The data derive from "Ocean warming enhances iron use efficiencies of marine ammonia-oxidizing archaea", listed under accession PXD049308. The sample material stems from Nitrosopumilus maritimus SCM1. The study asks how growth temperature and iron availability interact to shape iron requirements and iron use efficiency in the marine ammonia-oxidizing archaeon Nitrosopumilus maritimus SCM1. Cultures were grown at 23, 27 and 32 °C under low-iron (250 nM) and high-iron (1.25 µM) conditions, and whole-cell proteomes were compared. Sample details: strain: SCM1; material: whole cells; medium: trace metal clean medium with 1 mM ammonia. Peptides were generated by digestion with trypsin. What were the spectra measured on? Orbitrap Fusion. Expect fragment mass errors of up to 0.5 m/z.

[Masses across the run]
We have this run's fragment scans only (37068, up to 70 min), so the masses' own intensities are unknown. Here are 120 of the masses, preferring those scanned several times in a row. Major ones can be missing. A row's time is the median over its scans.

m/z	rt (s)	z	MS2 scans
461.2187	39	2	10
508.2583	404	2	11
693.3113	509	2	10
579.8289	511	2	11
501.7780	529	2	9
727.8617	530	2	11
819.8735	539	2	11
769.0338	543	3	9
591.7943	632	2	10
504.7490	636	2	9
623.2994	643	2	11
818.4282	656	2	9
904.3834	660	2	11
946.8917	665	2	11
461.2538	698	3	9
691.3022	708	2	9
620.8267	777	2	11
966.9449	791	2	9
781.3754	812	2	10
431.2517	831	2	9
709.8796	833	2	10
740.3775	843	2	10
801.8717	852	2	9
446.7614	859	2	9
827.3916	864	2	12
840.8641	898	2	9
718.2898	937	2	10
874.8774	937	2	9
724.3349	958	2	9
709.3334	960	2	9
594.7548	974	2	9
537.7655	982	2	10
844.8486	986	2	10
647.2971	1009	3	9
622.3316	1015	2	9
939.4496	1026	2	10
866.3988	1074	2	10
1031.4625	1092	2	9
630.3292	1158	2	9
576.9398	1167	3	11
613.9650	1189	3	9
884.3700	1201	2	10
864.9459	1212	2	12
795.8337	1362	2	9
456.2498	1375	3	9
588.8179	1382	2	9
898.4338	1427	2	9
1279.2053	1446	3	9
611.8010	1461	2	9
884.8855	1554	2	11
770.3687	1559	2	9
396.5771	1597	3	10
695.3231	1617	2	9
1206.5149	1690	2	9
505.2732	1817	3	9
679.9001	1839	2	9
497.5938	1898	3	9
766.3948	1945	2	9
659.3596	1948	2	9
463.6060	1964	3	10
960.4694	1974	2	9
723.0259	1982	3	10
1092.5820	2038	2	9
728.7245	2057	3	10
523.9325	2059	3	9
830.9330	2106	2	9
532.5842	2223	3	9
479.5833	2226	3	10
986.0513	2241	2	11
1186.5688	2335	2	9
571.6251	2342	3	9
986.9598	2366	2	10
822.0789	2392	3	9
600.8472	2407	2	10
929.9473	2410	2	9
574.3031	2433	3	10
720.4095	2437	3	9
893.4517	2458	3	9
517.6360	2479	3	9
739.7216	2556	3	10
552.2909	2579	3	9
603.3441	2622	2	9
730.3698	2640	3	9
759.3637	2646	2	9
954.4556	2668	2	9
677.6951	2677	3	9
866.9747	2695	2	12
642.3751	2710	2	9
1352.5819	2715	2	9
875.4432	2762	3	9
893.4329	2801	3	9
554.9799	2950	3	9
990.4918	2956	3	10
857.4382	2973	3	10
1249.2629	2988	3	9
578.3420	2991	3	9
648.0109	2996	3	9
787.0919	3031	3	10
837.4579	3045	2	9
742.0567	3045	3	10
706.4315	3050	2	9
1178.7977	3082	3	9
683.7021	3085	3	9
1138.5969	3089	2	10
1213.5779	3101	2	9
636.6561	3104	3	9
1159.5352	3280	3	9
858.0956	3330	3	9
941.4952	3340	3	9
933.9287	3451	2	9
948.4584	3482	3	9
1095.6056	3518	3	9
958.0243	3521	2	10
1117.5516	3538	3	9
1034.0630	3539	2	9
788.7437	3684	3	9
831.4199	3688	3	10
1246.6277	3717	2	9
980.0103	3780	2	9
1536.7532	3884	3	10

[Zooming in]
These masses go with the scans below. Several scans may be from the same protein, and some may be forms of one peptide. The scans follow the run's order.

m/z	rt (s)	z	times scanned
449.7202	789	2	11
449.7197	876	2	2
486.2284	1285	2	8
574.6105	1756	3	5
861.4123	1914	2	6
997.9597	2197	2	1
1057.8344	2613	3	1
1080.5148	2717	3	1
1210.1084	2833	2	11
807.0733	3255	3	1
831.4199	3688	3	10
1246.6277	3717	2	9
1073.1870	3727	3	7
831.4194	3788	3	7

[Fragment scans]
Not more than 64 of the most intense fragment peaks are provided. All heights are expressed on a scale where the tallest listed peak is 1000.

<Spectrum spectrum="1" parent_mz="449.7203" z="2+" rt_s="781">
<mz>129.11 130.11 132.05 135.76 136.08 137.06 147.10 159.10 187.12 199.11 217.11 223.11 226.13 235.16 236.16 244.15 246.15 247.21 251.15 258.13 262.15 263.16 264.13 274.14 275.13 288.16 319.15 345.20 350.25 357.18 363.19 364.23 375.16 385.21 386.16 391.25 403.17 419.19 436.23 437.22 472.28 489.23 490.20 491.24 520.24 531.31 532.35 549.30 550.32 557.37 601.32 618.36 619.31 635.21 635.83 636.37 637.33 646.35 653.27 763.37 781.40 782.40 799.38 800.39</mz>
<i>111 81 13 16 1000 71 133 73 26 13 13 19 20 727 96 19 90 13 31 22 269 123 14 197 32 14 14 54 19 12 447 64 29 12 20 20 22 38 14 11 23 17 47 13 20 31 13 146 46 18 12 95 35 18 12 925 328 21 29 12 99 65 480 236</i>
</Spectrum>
Best candidate: VYSWTDK
P(correct): 0.99
Not ruled out: none
Protein: Uncharacterized protein (Nmar_1547, A9A4Y9)
Fragment matches:
  136.08 Imm-Y
  636.37 y_5
  235.16 a_2
  799.38 y_6
  363.19 y_3
  262.15 y_2
  800.39 y_6 13C
  549.30 y_4
  147.10 y_1
  263.16 b_2
  129.11 y_1-H2O
  781.40 y_6-H2O
  618.36 y_5-H2O
  246.15 b_2-NH3
  159.10 Imm-W
  364.23 y_3 13C
  345.20 y_3-H2O
  550.32 y_4 13C
  531.31 y_4-H2O

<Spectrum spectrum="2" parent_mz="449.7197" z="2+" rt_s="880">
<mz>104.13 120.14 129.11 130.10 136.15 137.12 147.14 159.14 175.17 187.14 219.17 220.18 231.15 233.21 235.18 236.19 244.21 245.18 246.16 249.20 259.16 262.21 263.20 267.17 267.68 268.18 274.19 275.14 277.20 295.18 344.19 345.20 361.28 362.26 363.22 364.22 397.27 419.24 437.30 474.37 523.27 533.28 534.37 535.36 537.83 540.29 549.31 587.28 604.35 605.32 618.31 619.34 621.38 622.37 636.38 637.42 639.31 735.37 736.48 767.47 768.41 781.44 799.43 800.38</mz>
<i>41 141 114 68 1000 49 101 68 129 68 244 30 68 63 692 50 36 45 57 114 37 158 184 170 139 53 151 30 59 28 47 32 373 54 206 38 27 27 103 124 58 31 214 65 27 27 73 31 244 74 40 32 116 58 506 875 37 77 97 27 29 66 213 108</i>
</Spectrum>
Same precursor as scan 1, but 2 min later. The peaks in common include scan 1's b_2, y_1, y_2, y_3, y_4, y_5 and y_6.
Best candidate: VYSWTDK
P(correct): 0.99
Not ruled out: none
Protein: Uncharacterized protein (Nmar_1547, A9A4Y9)
Fragment matches:
  136.15 Imm-Y
  637.42 b_5
  235.18 a_2
  636.38 y_5
  799.43 y_6
  363.22 y_3
  263.20 b_2
  262.21 y_2
  129.11 y_1-H2O
  800.38 y_6 13C
  147.14 y_1
  549.31 y_4
  159.14 Imm-W
  781.44 y_6-H2O
  618.31 y_5-H2O
  364.22 y_3 13C
  244.21 y_2-H2O

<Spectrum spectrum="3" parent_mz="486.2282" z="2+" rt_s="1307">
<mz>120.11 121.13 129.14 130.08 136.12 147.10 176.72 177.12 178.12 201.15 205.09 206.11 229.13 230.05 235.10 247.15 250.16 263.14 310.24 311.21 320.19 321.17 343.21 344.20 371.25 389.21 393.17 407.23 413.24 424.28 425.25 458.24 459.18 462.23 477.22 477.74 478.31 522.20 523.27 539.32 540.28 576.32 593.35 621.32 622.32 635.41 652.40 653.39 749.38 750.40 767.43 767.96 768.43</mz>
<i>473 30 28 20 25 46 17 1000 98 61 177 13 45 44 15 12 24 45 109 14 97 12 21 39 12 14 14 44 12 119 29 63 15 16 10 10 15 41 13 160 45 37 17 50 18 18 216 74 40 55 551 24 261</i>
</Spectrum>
Best candidate: GFDLDNYK
P(correct): 0.99
Not ruled out: none
Protein: Uncharacterized protein (Nmar_1547, A9A4Y9)
Fragment matches:
  177.12 a_2
  767.43 y_6
  120.11 Imm-F
  652.40 y_5
  205.09 b_2
  539.32 y_4
  424.28 y_3
  310.24 y_2
  320.19 b_3
  653.39 y_5 13C
  750.40 y_6-NH3
  147.10 y_1
  540.28 y_4 13C
  407.23 y_3-NH3
  522.20 y_4-NH3
  749.38 y_6-H2O
  425.25 y_3 13C
  129.14 y_1-H2O
  136.12 Imm-Y
  523.27 y_4-NH3 13C

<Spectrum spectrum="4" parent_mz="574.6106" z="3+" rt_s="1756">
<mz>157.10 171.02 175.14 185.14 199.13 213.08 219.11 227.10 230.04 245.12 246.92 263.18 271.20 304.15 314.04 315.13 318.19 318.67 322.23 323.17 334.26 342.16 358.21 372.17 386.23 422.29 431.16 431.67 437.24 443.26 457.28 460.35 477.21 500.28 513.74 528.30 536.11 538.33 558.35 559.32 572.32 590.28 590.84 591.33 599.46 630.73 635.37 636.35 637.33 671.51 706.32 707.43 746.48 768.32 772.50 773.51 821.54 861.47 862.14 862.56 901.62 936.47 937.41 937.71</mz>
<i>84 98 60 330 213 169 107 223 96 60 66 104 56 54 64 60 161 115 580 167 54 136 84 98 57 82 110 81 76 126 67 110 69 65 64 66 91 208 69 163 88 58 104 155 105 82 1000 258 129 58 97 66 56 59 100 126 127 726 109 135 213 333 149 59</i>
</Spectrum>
Best candidate: GVTGAAAAFDPEPTDFR
P(correct): 0.99
Not ruled out: none
Protein: Uncharacterized protein (Nmar_1547, A9A4Y9)
Fragment matches:
  635.37 y_5
  861.47 y_7 or b_10
  322.23 y_2
  636.35 y_5 13C
  538.33 y_4
  318.19 y_5 2+
  431.16 b_10 2+ or y_7 2+
  219.11 y_3 2+
  599.46 b_8
  157.10 b_2
  358.21 a_5
  437.24 y_3
  457.28 b_6
  528.30 b_7
  500.28 a_7
  175.14 y_1
  386.23 b_5
  746.48 b_9
  304.15 y_2-H2O

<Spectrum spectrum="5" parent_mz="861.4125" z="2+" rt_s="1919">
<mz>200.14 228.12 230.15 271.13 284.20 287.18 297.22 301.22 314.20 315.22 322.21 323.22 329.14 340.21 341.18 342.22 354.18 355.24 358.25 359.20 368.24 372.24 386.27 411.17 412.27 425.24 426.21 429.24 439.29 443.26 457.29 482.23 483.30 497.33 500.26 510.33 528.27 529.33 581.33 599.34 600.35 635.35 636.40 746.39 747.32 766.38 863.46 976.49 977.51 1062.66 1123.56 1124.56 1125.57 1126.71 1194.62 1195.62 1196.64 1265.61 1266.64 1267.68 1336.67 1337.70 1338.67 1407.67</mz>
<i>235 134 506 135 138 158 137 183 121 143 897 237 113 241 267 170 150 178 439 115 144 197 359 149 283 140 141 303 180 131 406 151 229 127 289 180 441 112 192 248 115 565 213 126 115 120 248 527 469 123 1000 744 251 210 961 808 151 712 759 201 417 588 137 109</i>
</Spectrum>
Same neutral mass as scan 4, in a different charge state, but 3 min later. Shared peaks include that scan's b_5, b_6, b_7, b_8, b_9, y_2 and y_5.
Best candidate: GVTGAAAAFDPEPTDFR
P(correct): 0.99
Not ruled out: none
Protein: Uncharacterized protein (Nmar_1547, A9A4Y9)
Fragment matches:
  1123.56 y_9
  1194.62 y_10
  322.21 y_2
  1195.62 y_10 13C
  1124.56 y_9 13C
  1265.61 y_11
  635.35 y_5
  976.49 y_8
  230.15 a_3
  528.27 b_7
  358.25 a_5
  1336.67 y_12
  457.29 b_6
  386.27 b_5
  429.24 a_6
  500.26 a_7
  599.34 b_8
  636.40 y_5 13C
  581.33 b_8-H2O
  439.29 b_6-H2O
  510.33 b_7-H2O
  287.18 a_4
  368.24 b_5-H2O
  315.22 b_4
  297.22 b_4-H2O
  746.39 b_9
  600.35 b_8 13C
  529.33 b_7 13C
  1407.67 y_13

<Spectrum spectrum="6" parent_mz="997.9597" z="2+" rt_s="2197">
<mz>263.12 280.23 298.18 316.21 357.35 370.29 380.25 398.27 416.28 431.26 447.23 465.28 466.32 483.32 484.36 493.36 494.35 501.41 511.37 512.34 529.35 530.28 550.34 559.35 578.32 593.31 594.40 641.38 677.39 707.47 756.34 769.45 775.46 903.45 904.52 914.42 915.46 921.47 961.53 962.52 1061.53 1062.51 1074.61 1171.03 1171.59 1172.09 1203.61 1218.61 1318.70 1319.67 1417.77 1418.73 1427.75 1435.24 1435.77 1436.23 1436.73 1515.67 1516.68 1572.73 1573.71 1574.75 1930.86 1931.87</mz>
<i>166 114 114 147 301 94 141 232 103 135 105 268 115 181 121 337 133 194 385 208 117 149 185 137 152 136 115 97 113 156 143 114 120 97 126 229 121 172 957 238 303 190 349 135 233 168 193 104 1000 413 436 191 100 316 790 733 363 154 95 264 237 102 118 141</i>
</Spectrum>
Best candidate: FDSDLVDEIGETDSDPIK
P(correct): 0.99
Not ruled out: none
Protein: Uncharacterized protein (Nmar_1547, A9A4Y9)
Fragment matches:
  1318.70 y_12
  961.53 y_9
  1417.77 y_13
  1319.67 y_12 13C
  1074.61 y_10
  357.35 y_3
  465.28 b_4
  962.52 y_9 13C
  1203.61 y_11
  550.34 a_5
  921.47 b_8
  263.12 b_2
  578.32 b_5
  559.35 y_5
  904.52 y_8
  775.46 y_7
  466.32 b_4 13C
  677.39 b_6
  447.23 b_4-H2O
  903.45 b_8-H2O

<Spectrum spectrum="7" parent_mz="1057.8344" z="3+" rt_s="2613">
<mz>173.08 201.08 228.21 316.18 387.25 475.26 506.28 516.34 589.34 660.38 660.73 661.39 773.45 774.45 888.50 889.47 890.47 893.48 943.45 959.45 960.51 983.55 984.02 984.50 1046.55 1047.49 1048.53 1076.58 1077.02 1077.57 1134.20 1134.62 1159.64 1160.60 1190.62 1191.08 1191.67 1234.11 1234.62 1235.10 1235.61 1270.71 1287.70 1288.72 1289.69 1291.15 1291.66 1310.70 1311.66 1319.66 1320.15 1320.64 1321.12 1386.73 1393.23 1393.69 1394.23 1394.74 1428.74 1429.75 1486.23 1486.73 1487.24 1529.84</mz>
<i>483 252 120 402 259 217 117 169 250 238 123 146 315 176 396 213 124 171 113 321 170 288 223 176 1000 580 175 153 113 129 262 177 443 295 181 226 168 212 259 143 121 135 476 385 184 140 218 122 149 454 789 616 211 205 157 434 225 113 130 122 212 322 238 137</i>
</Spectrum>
Best candidate: TVDAFGNSLDSVSVDQQVQISADLANGQDR with a sodium ion in place of a proton (+21.982 Da); the site is not settled
P(correct): 0.90
Not ruled out: none
Protein: Uncharacterized protein (Nmar_1547, A9A4Y9)
Fragment matches:
  1046.55 y_10
  1047.49 y_10 13C
  173.08 a_2
  1287.70 y_12
  1319.66 y_25 2+
  1159.64 y_11
  316.18 b_3
  888.50 y_8
  1288.72 y_12 13C
  959.45 y_9
  773.45 y_7
  1160.60 y_11 13C
  983.55 y_18 2+
  1134.20 y_21 2+
  387.25 b_4
  201.08 b_2
  589.34 y_5
  660.38 y_6
  475.26 y_4
  889.47 y_8 13C
  1234.11 y_23 2+
  1486.23 y_28 2+
  1386.73 y_13
  1190.62 y_22 2+
  893.48 b_17 2+
  960.51 y_9 13C
  516.34 b_5-H2O
  1393.23 y_26 2+
  1076.58 y_20 2+
  1291.15 y_24 2+
  1529.84 b_15
  1270.71 y_12-NH3
  1428.74 y_27 2+
  1310.70 y_25-H2O 2+
  506.28 a_5

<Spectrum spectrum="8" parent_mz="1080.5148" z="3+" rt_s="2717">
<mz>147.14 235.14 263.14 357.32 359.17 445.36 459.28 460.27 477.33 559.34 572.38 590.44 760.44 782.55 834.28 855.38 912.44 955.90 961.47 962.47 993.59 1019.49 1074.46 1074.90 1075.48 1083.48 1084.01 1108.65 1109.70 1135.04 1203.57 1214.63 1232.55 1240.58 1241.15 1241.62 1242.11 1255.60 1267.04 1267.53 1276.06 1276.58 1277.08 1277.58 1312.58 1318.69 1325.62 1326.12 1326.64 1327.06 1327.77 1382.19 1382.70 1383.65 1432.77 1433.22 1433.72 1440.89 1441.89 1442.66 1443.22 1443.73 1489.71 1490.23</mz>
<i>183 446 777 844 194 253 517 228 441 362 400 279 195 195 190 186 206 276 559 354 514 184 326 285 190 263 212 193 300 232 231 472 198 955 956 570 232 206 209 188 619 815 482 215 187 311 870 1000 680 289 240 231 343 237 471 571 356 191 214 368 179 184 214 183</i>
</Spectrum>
Compared with scan 6, this peptide measures about 1244.62 Da heavier. Shared peaks include scan 6's y_3, y_5, y_9, y_10, y_11 and y_12.
Best candidate: VYITIVAPDHNFDSDLVDEIGETDSDPIK plus a sodium ion in place of a proton (+21.982 Da), site not determined
P(correct): 0.90
Not ruled out: none
Protein: Uncharacterized protein (Nmar_1547, A9A4Y9)
Fragment matches:
  1240.58 y_22 2+
  1325.62 y_24 2+
  357.32 y_3
  263.14 b_2
  1276.06 y_23 2+
  961.47 y_9
  459.28 b_4-H2O
  1432.77 y_26 2+
  235.14 a_2
  477.33 b_4
  572.38 b_5-H2O
  559.34 y_5
  962.47 y_9 13C
  1074.46 y_10
  1318.69 y_12
  1109.70 b_10
  590.44 b_5
  1083.48 b_19 2+
  1203.57 y_11
  1382.19 y_25 2+
  1267.04 y_23-H2O 2+
  760.44 b_7
  855.38 b_15 2+
  147.14 y_1

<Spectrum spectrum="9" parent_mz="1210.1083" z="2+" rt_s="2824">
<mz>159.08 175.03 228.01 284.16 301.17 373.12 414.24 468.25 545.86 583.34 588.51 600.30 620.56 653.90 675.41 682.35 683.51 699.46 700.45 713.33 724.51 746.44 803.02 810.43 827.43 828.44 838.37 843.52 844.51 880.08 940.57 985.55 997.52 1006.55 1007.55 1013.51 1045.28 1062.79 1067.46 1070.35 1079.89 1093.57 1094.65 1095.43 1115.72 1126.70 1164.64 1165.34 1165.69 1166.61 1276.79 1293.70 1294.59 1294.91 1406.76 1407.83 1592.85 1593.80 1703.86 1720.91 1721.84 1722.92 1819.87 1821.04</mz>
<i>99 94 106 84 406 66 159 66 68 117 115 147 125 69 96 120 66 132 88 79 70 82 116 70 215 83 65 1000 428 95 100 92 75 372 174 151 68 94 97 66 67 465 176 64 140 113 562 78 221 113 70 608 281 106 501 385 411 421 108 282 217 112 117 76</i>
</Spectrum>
Best candidate: WNIGEVQWLEASYPASGTGVVR
P(correct): 0.99
Not ruled out: none
Protein: Uncharacterized protein (Nmar_1547, A9A4Y9)
Fragment matches:
  843.52 y_9
  1293.70 y_13
  1164.64 y_12
  1406.76 y_14
  1093.57 y_11
  844.51 y_9 13C
  1593.80 y_15 13C
  1592.85 y_15
  301.17 b_2
  1407.83 y_14 13C
  1006.55 y_10
  1720.91 y_16
  1294.59 y_13 13C
  1721.84 y_16 13C
  827.43 b_7
  1094.65 y_11 13C
  1007.55 y_10 13C
  414.24 b_3
  1013.51 b_8
  600.30 b_5
  699.46 b_6
  682.35 b_6-NH3
  1819.87 y_17
  588.51 y_6
  1126.70 b_9
  1703.86 y_16-NH3
  675.41 y_7
  175.03 y_1
  985.55 a_8
  284.16 b_2-NH3
  828.44 b_7 13C
  746.44 y_8
  1821.04 y_17 13C
  810.43 b_7-NH3
  1276.79 y_13-NH3
  683.51 b_6-NH3 13C
  373.12 y_3

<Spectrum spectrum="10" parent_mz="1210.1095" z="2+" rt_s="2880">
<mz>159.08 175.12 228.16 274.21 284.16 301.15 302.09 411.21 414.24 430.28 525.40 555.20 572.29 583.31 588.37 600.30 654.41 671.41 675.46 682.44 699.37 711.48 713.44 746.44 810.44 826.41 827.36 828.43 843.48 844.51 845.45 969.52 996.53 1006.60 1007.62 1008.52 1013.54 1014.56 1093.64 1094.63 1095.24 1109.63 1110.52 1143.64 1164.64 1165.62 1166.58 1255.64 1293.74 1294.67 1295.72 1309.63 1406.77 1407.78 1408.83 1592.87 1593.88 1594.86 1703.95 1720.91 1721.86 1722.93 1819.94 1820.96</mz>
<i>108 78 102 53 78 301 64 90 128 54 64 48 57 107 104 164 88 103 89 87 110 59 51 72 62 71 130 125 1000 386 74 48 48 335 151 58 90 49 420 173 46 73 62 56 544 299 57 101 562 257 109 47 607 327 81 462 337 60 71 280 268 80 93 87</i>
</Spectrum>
Same precursor as scan 9. Recurring here: that scan's y_10, y_11, y_12, y_13, y_14, y_15, y_16 and y_17.
Best candidate: WNIGEVQWLEASYPASGTGVVR
P(correct): 0.99
Not ruled out: none
Protein: Uncharacterized protein (Nmar_1547, A9A4Y9)
Fragment matches:
  843.48 y_9
  1406.77 y_14
  1293.74 y_13
  1164.64 y_12
  1592.87 y_15
  1093.64 y_11
  844.51 y_9 13C
  1593.88 y_15 13C
  1006.60 y_10
  1407.78 y_14 13C
  301.15 b_2
  1165.62 y_12 13C
  1720.91 y_16
  1721.86 y_16 13C
  1294.67 y_13 13C
  1094.63 y_11 13C
  600.30 b_5
  1007.62 y_10 13C
  827.36 b_7
  414.24 b_3
  699.37 b_6
  583.31 b_5-NH3
  588.37 y_6
  671.41 a_6
  1255.64 b_10
  1819.94 y_17
  1013.54 b_8
  675.46 y_7
  1820.96 y_17 13C
  682.44 b_6-NH3
  284.16 b_2-NH3
  175.12 y_1
  1109.63 b_9-NH3
  746.44 y_8
  826.41 y_9-NH3
  1703.95 y_16-NH3
  1110.52 b_9-NH3 13C
  810.44 b_7-NH3
  572.29 a_5
  430.28 y_4
  274.21 y_2
  1014.56 b_8 13C
  996.53 b_8-NH3
  1309.63 b_11-NH3

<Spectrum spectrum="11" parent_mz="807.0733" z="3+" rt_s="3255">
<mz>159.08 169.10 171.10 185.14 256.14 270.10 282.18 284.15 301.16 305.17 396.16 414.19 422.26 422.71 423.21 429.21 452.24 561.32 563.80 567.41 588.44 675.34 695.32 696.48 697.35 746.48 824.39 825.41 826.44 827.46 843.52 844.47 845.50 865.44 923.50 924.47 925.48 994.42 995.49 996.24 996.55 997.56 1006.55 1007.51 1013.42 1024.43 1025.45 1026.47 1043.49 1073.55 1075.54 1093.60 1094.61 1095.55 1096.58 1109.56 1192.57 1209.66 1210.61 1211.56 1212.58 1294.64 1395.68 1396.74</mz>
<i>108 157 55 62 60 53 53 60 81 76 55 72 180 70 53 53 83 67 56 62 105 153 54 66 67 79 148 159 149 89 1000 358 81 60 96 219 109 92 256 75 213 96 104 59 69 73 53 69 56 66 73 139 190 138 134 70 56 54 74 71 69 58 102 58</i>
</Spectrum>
The same neutral mass as scan 9, in a different charge state, but 7 min later. Recurring here: scan 9's b_3, b_8, y_6, y_7, y_8, y_9, y_10 and y_11.
Best candidate: WNIGEVQWLEASYPASGTGVVR
P(correct): 0.90
Not ruled out: none
Protein: Uncharacterized protein (Nmar_1547, A9A4Y9)
Fragment matches:
  843.52 y_9
  844.47 y_9 13C
  995.49 b_8-H2O or b_18 2+
  422.26 y_9 2+
  825.41 y_9-H2O
  675.34 y_7
  1093.60 y_11
  159.08 Imm-W
  588.44 y_6
  1006.55 y_10
  1395.68 b_12-H2O
  301.16 b_2
  746.48 y_8
  414.19 b_3
  1109.56 b_9-NH3
  1013.42 b_8
  1073.55 b_20 2+
  284.15 b_2-NH3
  256.14 y_2-H2O
  1007.51 y_10 13C
  396.16 b_3-H2O

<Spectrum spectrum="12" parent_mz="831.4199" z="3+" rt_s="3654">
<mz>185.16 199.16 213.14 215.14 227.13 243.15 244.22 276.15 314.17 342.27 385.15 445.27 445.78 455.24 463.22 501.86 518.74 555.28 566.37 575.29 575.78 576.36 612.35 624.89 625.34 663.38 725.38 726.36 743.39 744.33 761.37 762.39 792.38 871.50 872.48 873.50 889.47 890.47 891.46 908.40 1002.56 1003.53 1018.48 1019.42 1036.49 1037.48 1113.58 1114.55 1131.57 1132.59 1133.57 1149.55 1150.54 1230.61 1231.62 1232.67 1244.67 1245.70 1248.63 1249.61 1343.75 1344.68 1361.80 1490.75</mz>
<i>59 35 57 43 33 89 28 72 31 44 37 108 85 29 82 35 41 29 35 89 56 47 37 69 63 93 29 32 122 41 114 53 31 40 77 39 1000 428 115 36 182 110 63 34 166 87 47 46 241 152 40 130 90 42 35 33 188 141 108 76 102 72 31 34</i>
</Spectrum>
Best candidate: ETGDSTGIFQIVIEIPESLSNDK
P(correct): 0.99
Not ruled out: none
Protein: Uncharacterized protein (Nmar_1547, A9A4Y9)
Fragment matches:
  889.47 y_8
  890.47 y_8 13C
  1244.67 y_11
  1002.56 y_9
  1036.49 b_10
  1245.70 y_11 13C
  1149.55 b_11
  743.39 b_8-H2O
  761.37 b_8
  1003.53 y_9 13C
  445.27 y_4-H2O or y_8 2+
  1248.63 b_12
  1343.75 y_12
  663.38 y_6
  1150.54 b_11 13C
  575.29 b_11 2+
  1037.48 b_10 13C
  463.22 y_4
  872.48 y_8-NH3
  1249.61 b_12 13C
  624.89 b_12 2+
  1018.48 b_10-H2O
  213.14 b_2-H2O
  762.39 b_8 13C
  1113.58 y_10-H2O
  1230.61 b_12-H2O
  744.33 b_8-H2O 13C
  871.50 y_8-H2O
  873.50 y_8-NH3 13C
  385.15 b_4-H2O
  908.40 b_9
  501.86 y_9 2+
  1490.75 b_14
  1361.80 b_13
  792.38 y_7

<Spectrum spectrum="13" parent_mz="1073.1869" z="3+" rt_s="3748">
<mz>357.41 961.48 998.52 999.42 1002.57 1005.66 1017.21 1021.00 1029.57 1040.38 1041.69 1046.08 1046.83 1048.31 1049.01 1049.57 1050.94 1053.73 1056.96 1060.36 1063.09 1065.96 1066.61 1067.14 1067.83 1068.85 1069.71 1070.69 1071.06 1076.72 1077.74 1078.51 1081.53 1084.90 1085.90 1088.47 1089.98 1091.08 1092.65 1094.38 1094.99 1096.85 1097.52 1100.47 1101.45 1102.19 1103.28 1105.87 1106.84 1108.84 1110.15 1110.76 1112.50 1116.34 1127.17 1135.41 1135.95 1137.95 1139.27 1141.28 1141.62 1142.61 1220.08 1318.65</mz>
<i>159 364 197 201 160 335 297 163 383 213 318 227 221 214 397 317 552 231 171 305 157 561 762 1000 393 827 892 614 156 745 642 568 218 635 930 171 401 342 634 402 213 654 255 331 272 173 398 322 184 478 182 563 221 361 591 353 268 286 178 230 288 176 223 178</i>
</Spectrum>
Relative to scan 8, this peptide measures about 21.98 Da lighter. Recurring here: scan 8's y_3, y_9 and y_12.
Best candidate: VYITIVAPDHNFDSDLVDEIGETDSDPIK
P(correct): 0.60
Not ruled out: something unlisted, probability 0.40
Protein: Uncharacterized protein (Nmar_1547, A9A4Y9), if the peptide is right
Fragment matches:
  1067.14 prec-H2O 3+
  961.48 y_9
  1046.08 y_19-H2O 2+
  1081.53 a_10
  1040.38 y_28 3+
  1318.65 y_12
  357.41 y_3

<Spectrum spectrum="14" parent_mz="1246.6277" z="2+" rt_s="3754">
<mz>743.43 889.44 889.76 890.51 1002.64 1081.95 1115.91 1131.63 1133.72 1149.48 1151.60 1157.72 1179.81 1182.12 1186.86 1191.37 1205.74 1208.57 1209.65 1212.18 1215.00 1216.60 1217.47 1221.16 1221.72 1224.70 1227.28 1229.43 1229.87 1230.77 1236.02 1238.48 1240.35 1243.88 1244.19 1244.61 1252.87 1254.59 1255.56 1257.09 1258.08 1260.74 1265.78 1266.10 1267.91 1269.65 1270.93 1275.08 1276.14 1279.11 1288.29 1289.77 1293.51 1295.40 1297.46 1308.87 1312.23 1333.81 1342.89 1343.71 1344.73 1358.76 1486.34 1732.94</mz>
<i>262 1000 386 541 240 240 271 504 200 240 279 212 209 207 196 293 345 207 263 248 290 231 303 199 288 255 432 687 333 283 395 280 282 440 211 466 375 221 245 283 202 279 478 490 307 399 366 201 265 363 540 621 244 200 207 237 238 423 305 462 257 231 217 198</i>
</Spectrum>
The same neutral mass as scan 12, at another charge, but 2 min later. The peaks in common include that scan's b_11, y_8, y_11 and y_12.
Best candidate: ETGDSTGIFQIVIEIPESLSNDK
P(correct): 0.90
Not ruled out: none
Protein: Uncharacterized protein (Nmar_1547, A9A4Y9)
Fragment matches:
  889.44 y_8
  1131.63 y_10 or y_21 2+
  1244.61 y_11
  1343.71 y_12
  743.43 b_8-H2O
  1149.48 b_11
  1182.12 y_22 2+

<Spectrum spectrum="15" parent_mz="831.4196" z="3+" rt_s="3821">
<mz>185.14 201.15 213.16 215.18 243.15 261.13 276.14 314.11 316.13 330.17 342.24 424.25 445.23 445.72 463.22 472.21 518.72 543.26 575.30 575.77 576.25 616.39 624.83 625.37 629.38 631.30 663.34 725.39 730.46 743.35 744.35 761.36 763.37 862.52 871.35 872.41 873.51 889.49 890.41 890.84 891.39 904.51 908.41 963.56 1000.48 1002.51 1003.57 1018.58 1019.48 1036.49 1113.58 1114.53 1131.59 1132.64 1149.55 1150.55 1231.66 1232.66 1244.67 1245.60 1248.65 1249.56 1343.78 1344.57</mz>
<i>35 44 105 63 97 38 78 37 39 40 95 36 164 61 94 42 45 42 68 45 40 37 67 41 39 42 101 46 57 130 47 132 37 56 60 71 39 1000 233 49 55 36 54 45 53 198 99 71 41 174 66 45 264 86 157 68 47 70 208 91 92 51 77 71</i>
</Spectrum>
The same precursor as scan 12, but 3 min later. The peaks in common include scan 12's b_12, b_12 2+, y_4, y_6, y_8, y_9, y_11 and y_12.
Best candidate: ETGDSTGIFQIVIEIPESLSNDK
P(correct): 0.99
Not ruled out: none
Protein: Uncharacterized protein (Nmar_1547, A9A4Y9)
Fragment matches:
  889.49 y_8
  1131.59 y_10
  1244.67 y_11
  1002.51 y_9
  1036.49 b_10
  445.23 y_4-H2O or y_8 2+
  1149.55 b_11
  761.36 b_8
  743.35 b_8-H2O
  213.16 b_2-H2O
  663.34 y_6
  1003.57 y_9 13C
  463.22 y_4
  1248.65 b_12
  1245.60 y_11 13C
  1132.64 y_10 13C
  1343.78 y_12
  872.41 y_8-NH3
  575.30 b_11 2+
  1150.55 b_11 13C
  624.83 b_12 2+
  1113.58 y_10-H2O
  871.35 y_8-H2O
  908.41 b_9
  1249.56 b_12 13C
  1231.66 b_12-NH3
  744.35 b_8-H2O 13C
  472.21 b_5-H2O
  873.51 y_8-NH3 13C

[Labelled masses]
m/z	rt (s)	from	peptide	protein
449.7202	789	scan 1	VYSWTDK	Uncharacterized protein (A9A4Y9)
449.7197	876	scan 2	VYSWTDK	Uncharacterized protein (A9A4Y9)
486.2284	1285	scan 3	GFDLDNYK	Uncharacterized protein (A9A4Y9)
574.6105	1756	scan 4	GVTGAAAAFDPEPTDFR	Uncharacterized protein (A9A4Y9)
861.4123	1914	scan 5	GVTGAAAAFDPEPTDFR	Uncharacterized protein (A9A4Y9)
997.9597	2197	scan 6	FDSDLVDEIGETDSDPIK	Uncharacterized protein (A9A4Y9)
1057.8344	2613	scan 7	TVDAFGNSLDSVSVDQQVQISADLANGQDR with a sodium ion in place of a proton (+21.982 Da) (unlocalised)	Uncharacterized protein (A9A4Y9)
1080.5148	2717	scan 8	VYITIVAPDHNFDSDLVDEIGETDSDPIK + a sodium ion in place of a proton (+21.982 Da) (site open)	Uncharacterized protein (A9A4Y9)
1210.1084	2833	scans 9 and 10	WNIGEVQWLEASYPASGTGVVR	Uncharacterized protein (A9A4Y9)
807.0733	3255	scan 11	WNIGEVQWLEASYPASGTGVVR	Uncharacterized protein (A9A4Y9)
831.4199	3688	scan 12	ETGDSTGIFQIVIEIPESLSNDK	Uncharacterized protein (A9A4Y9)
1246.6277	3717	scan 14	ETGDSTGIFQIVIEIPESLSNDK	Uncharacterized protein (A9A4Y9)
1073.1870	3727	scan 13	VYITIVAPDHNFDSDLVDEIGETDSDPIK (uncertain)	Uncharacterized protein (A9A4Y9), if the peptide is right
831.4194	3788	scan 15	ETGDSTGIFQIVIEIPESLSNDK	Uncharacterized protein (A9A4Y9)

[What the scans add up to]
- Scans 1, 2, 3, 4, 5, 6, 7, 8, 9, 10, 11, 12, 14 and 15: 8 peptides of Uncharacterized protein (Nmar_1547, A9A4Y9). These scans cover residues 1288-1327, 1375-1410, 1415-1422, 1498-1519 and 1631-1660 of its 1734 residues. Scan 13 may belong here too.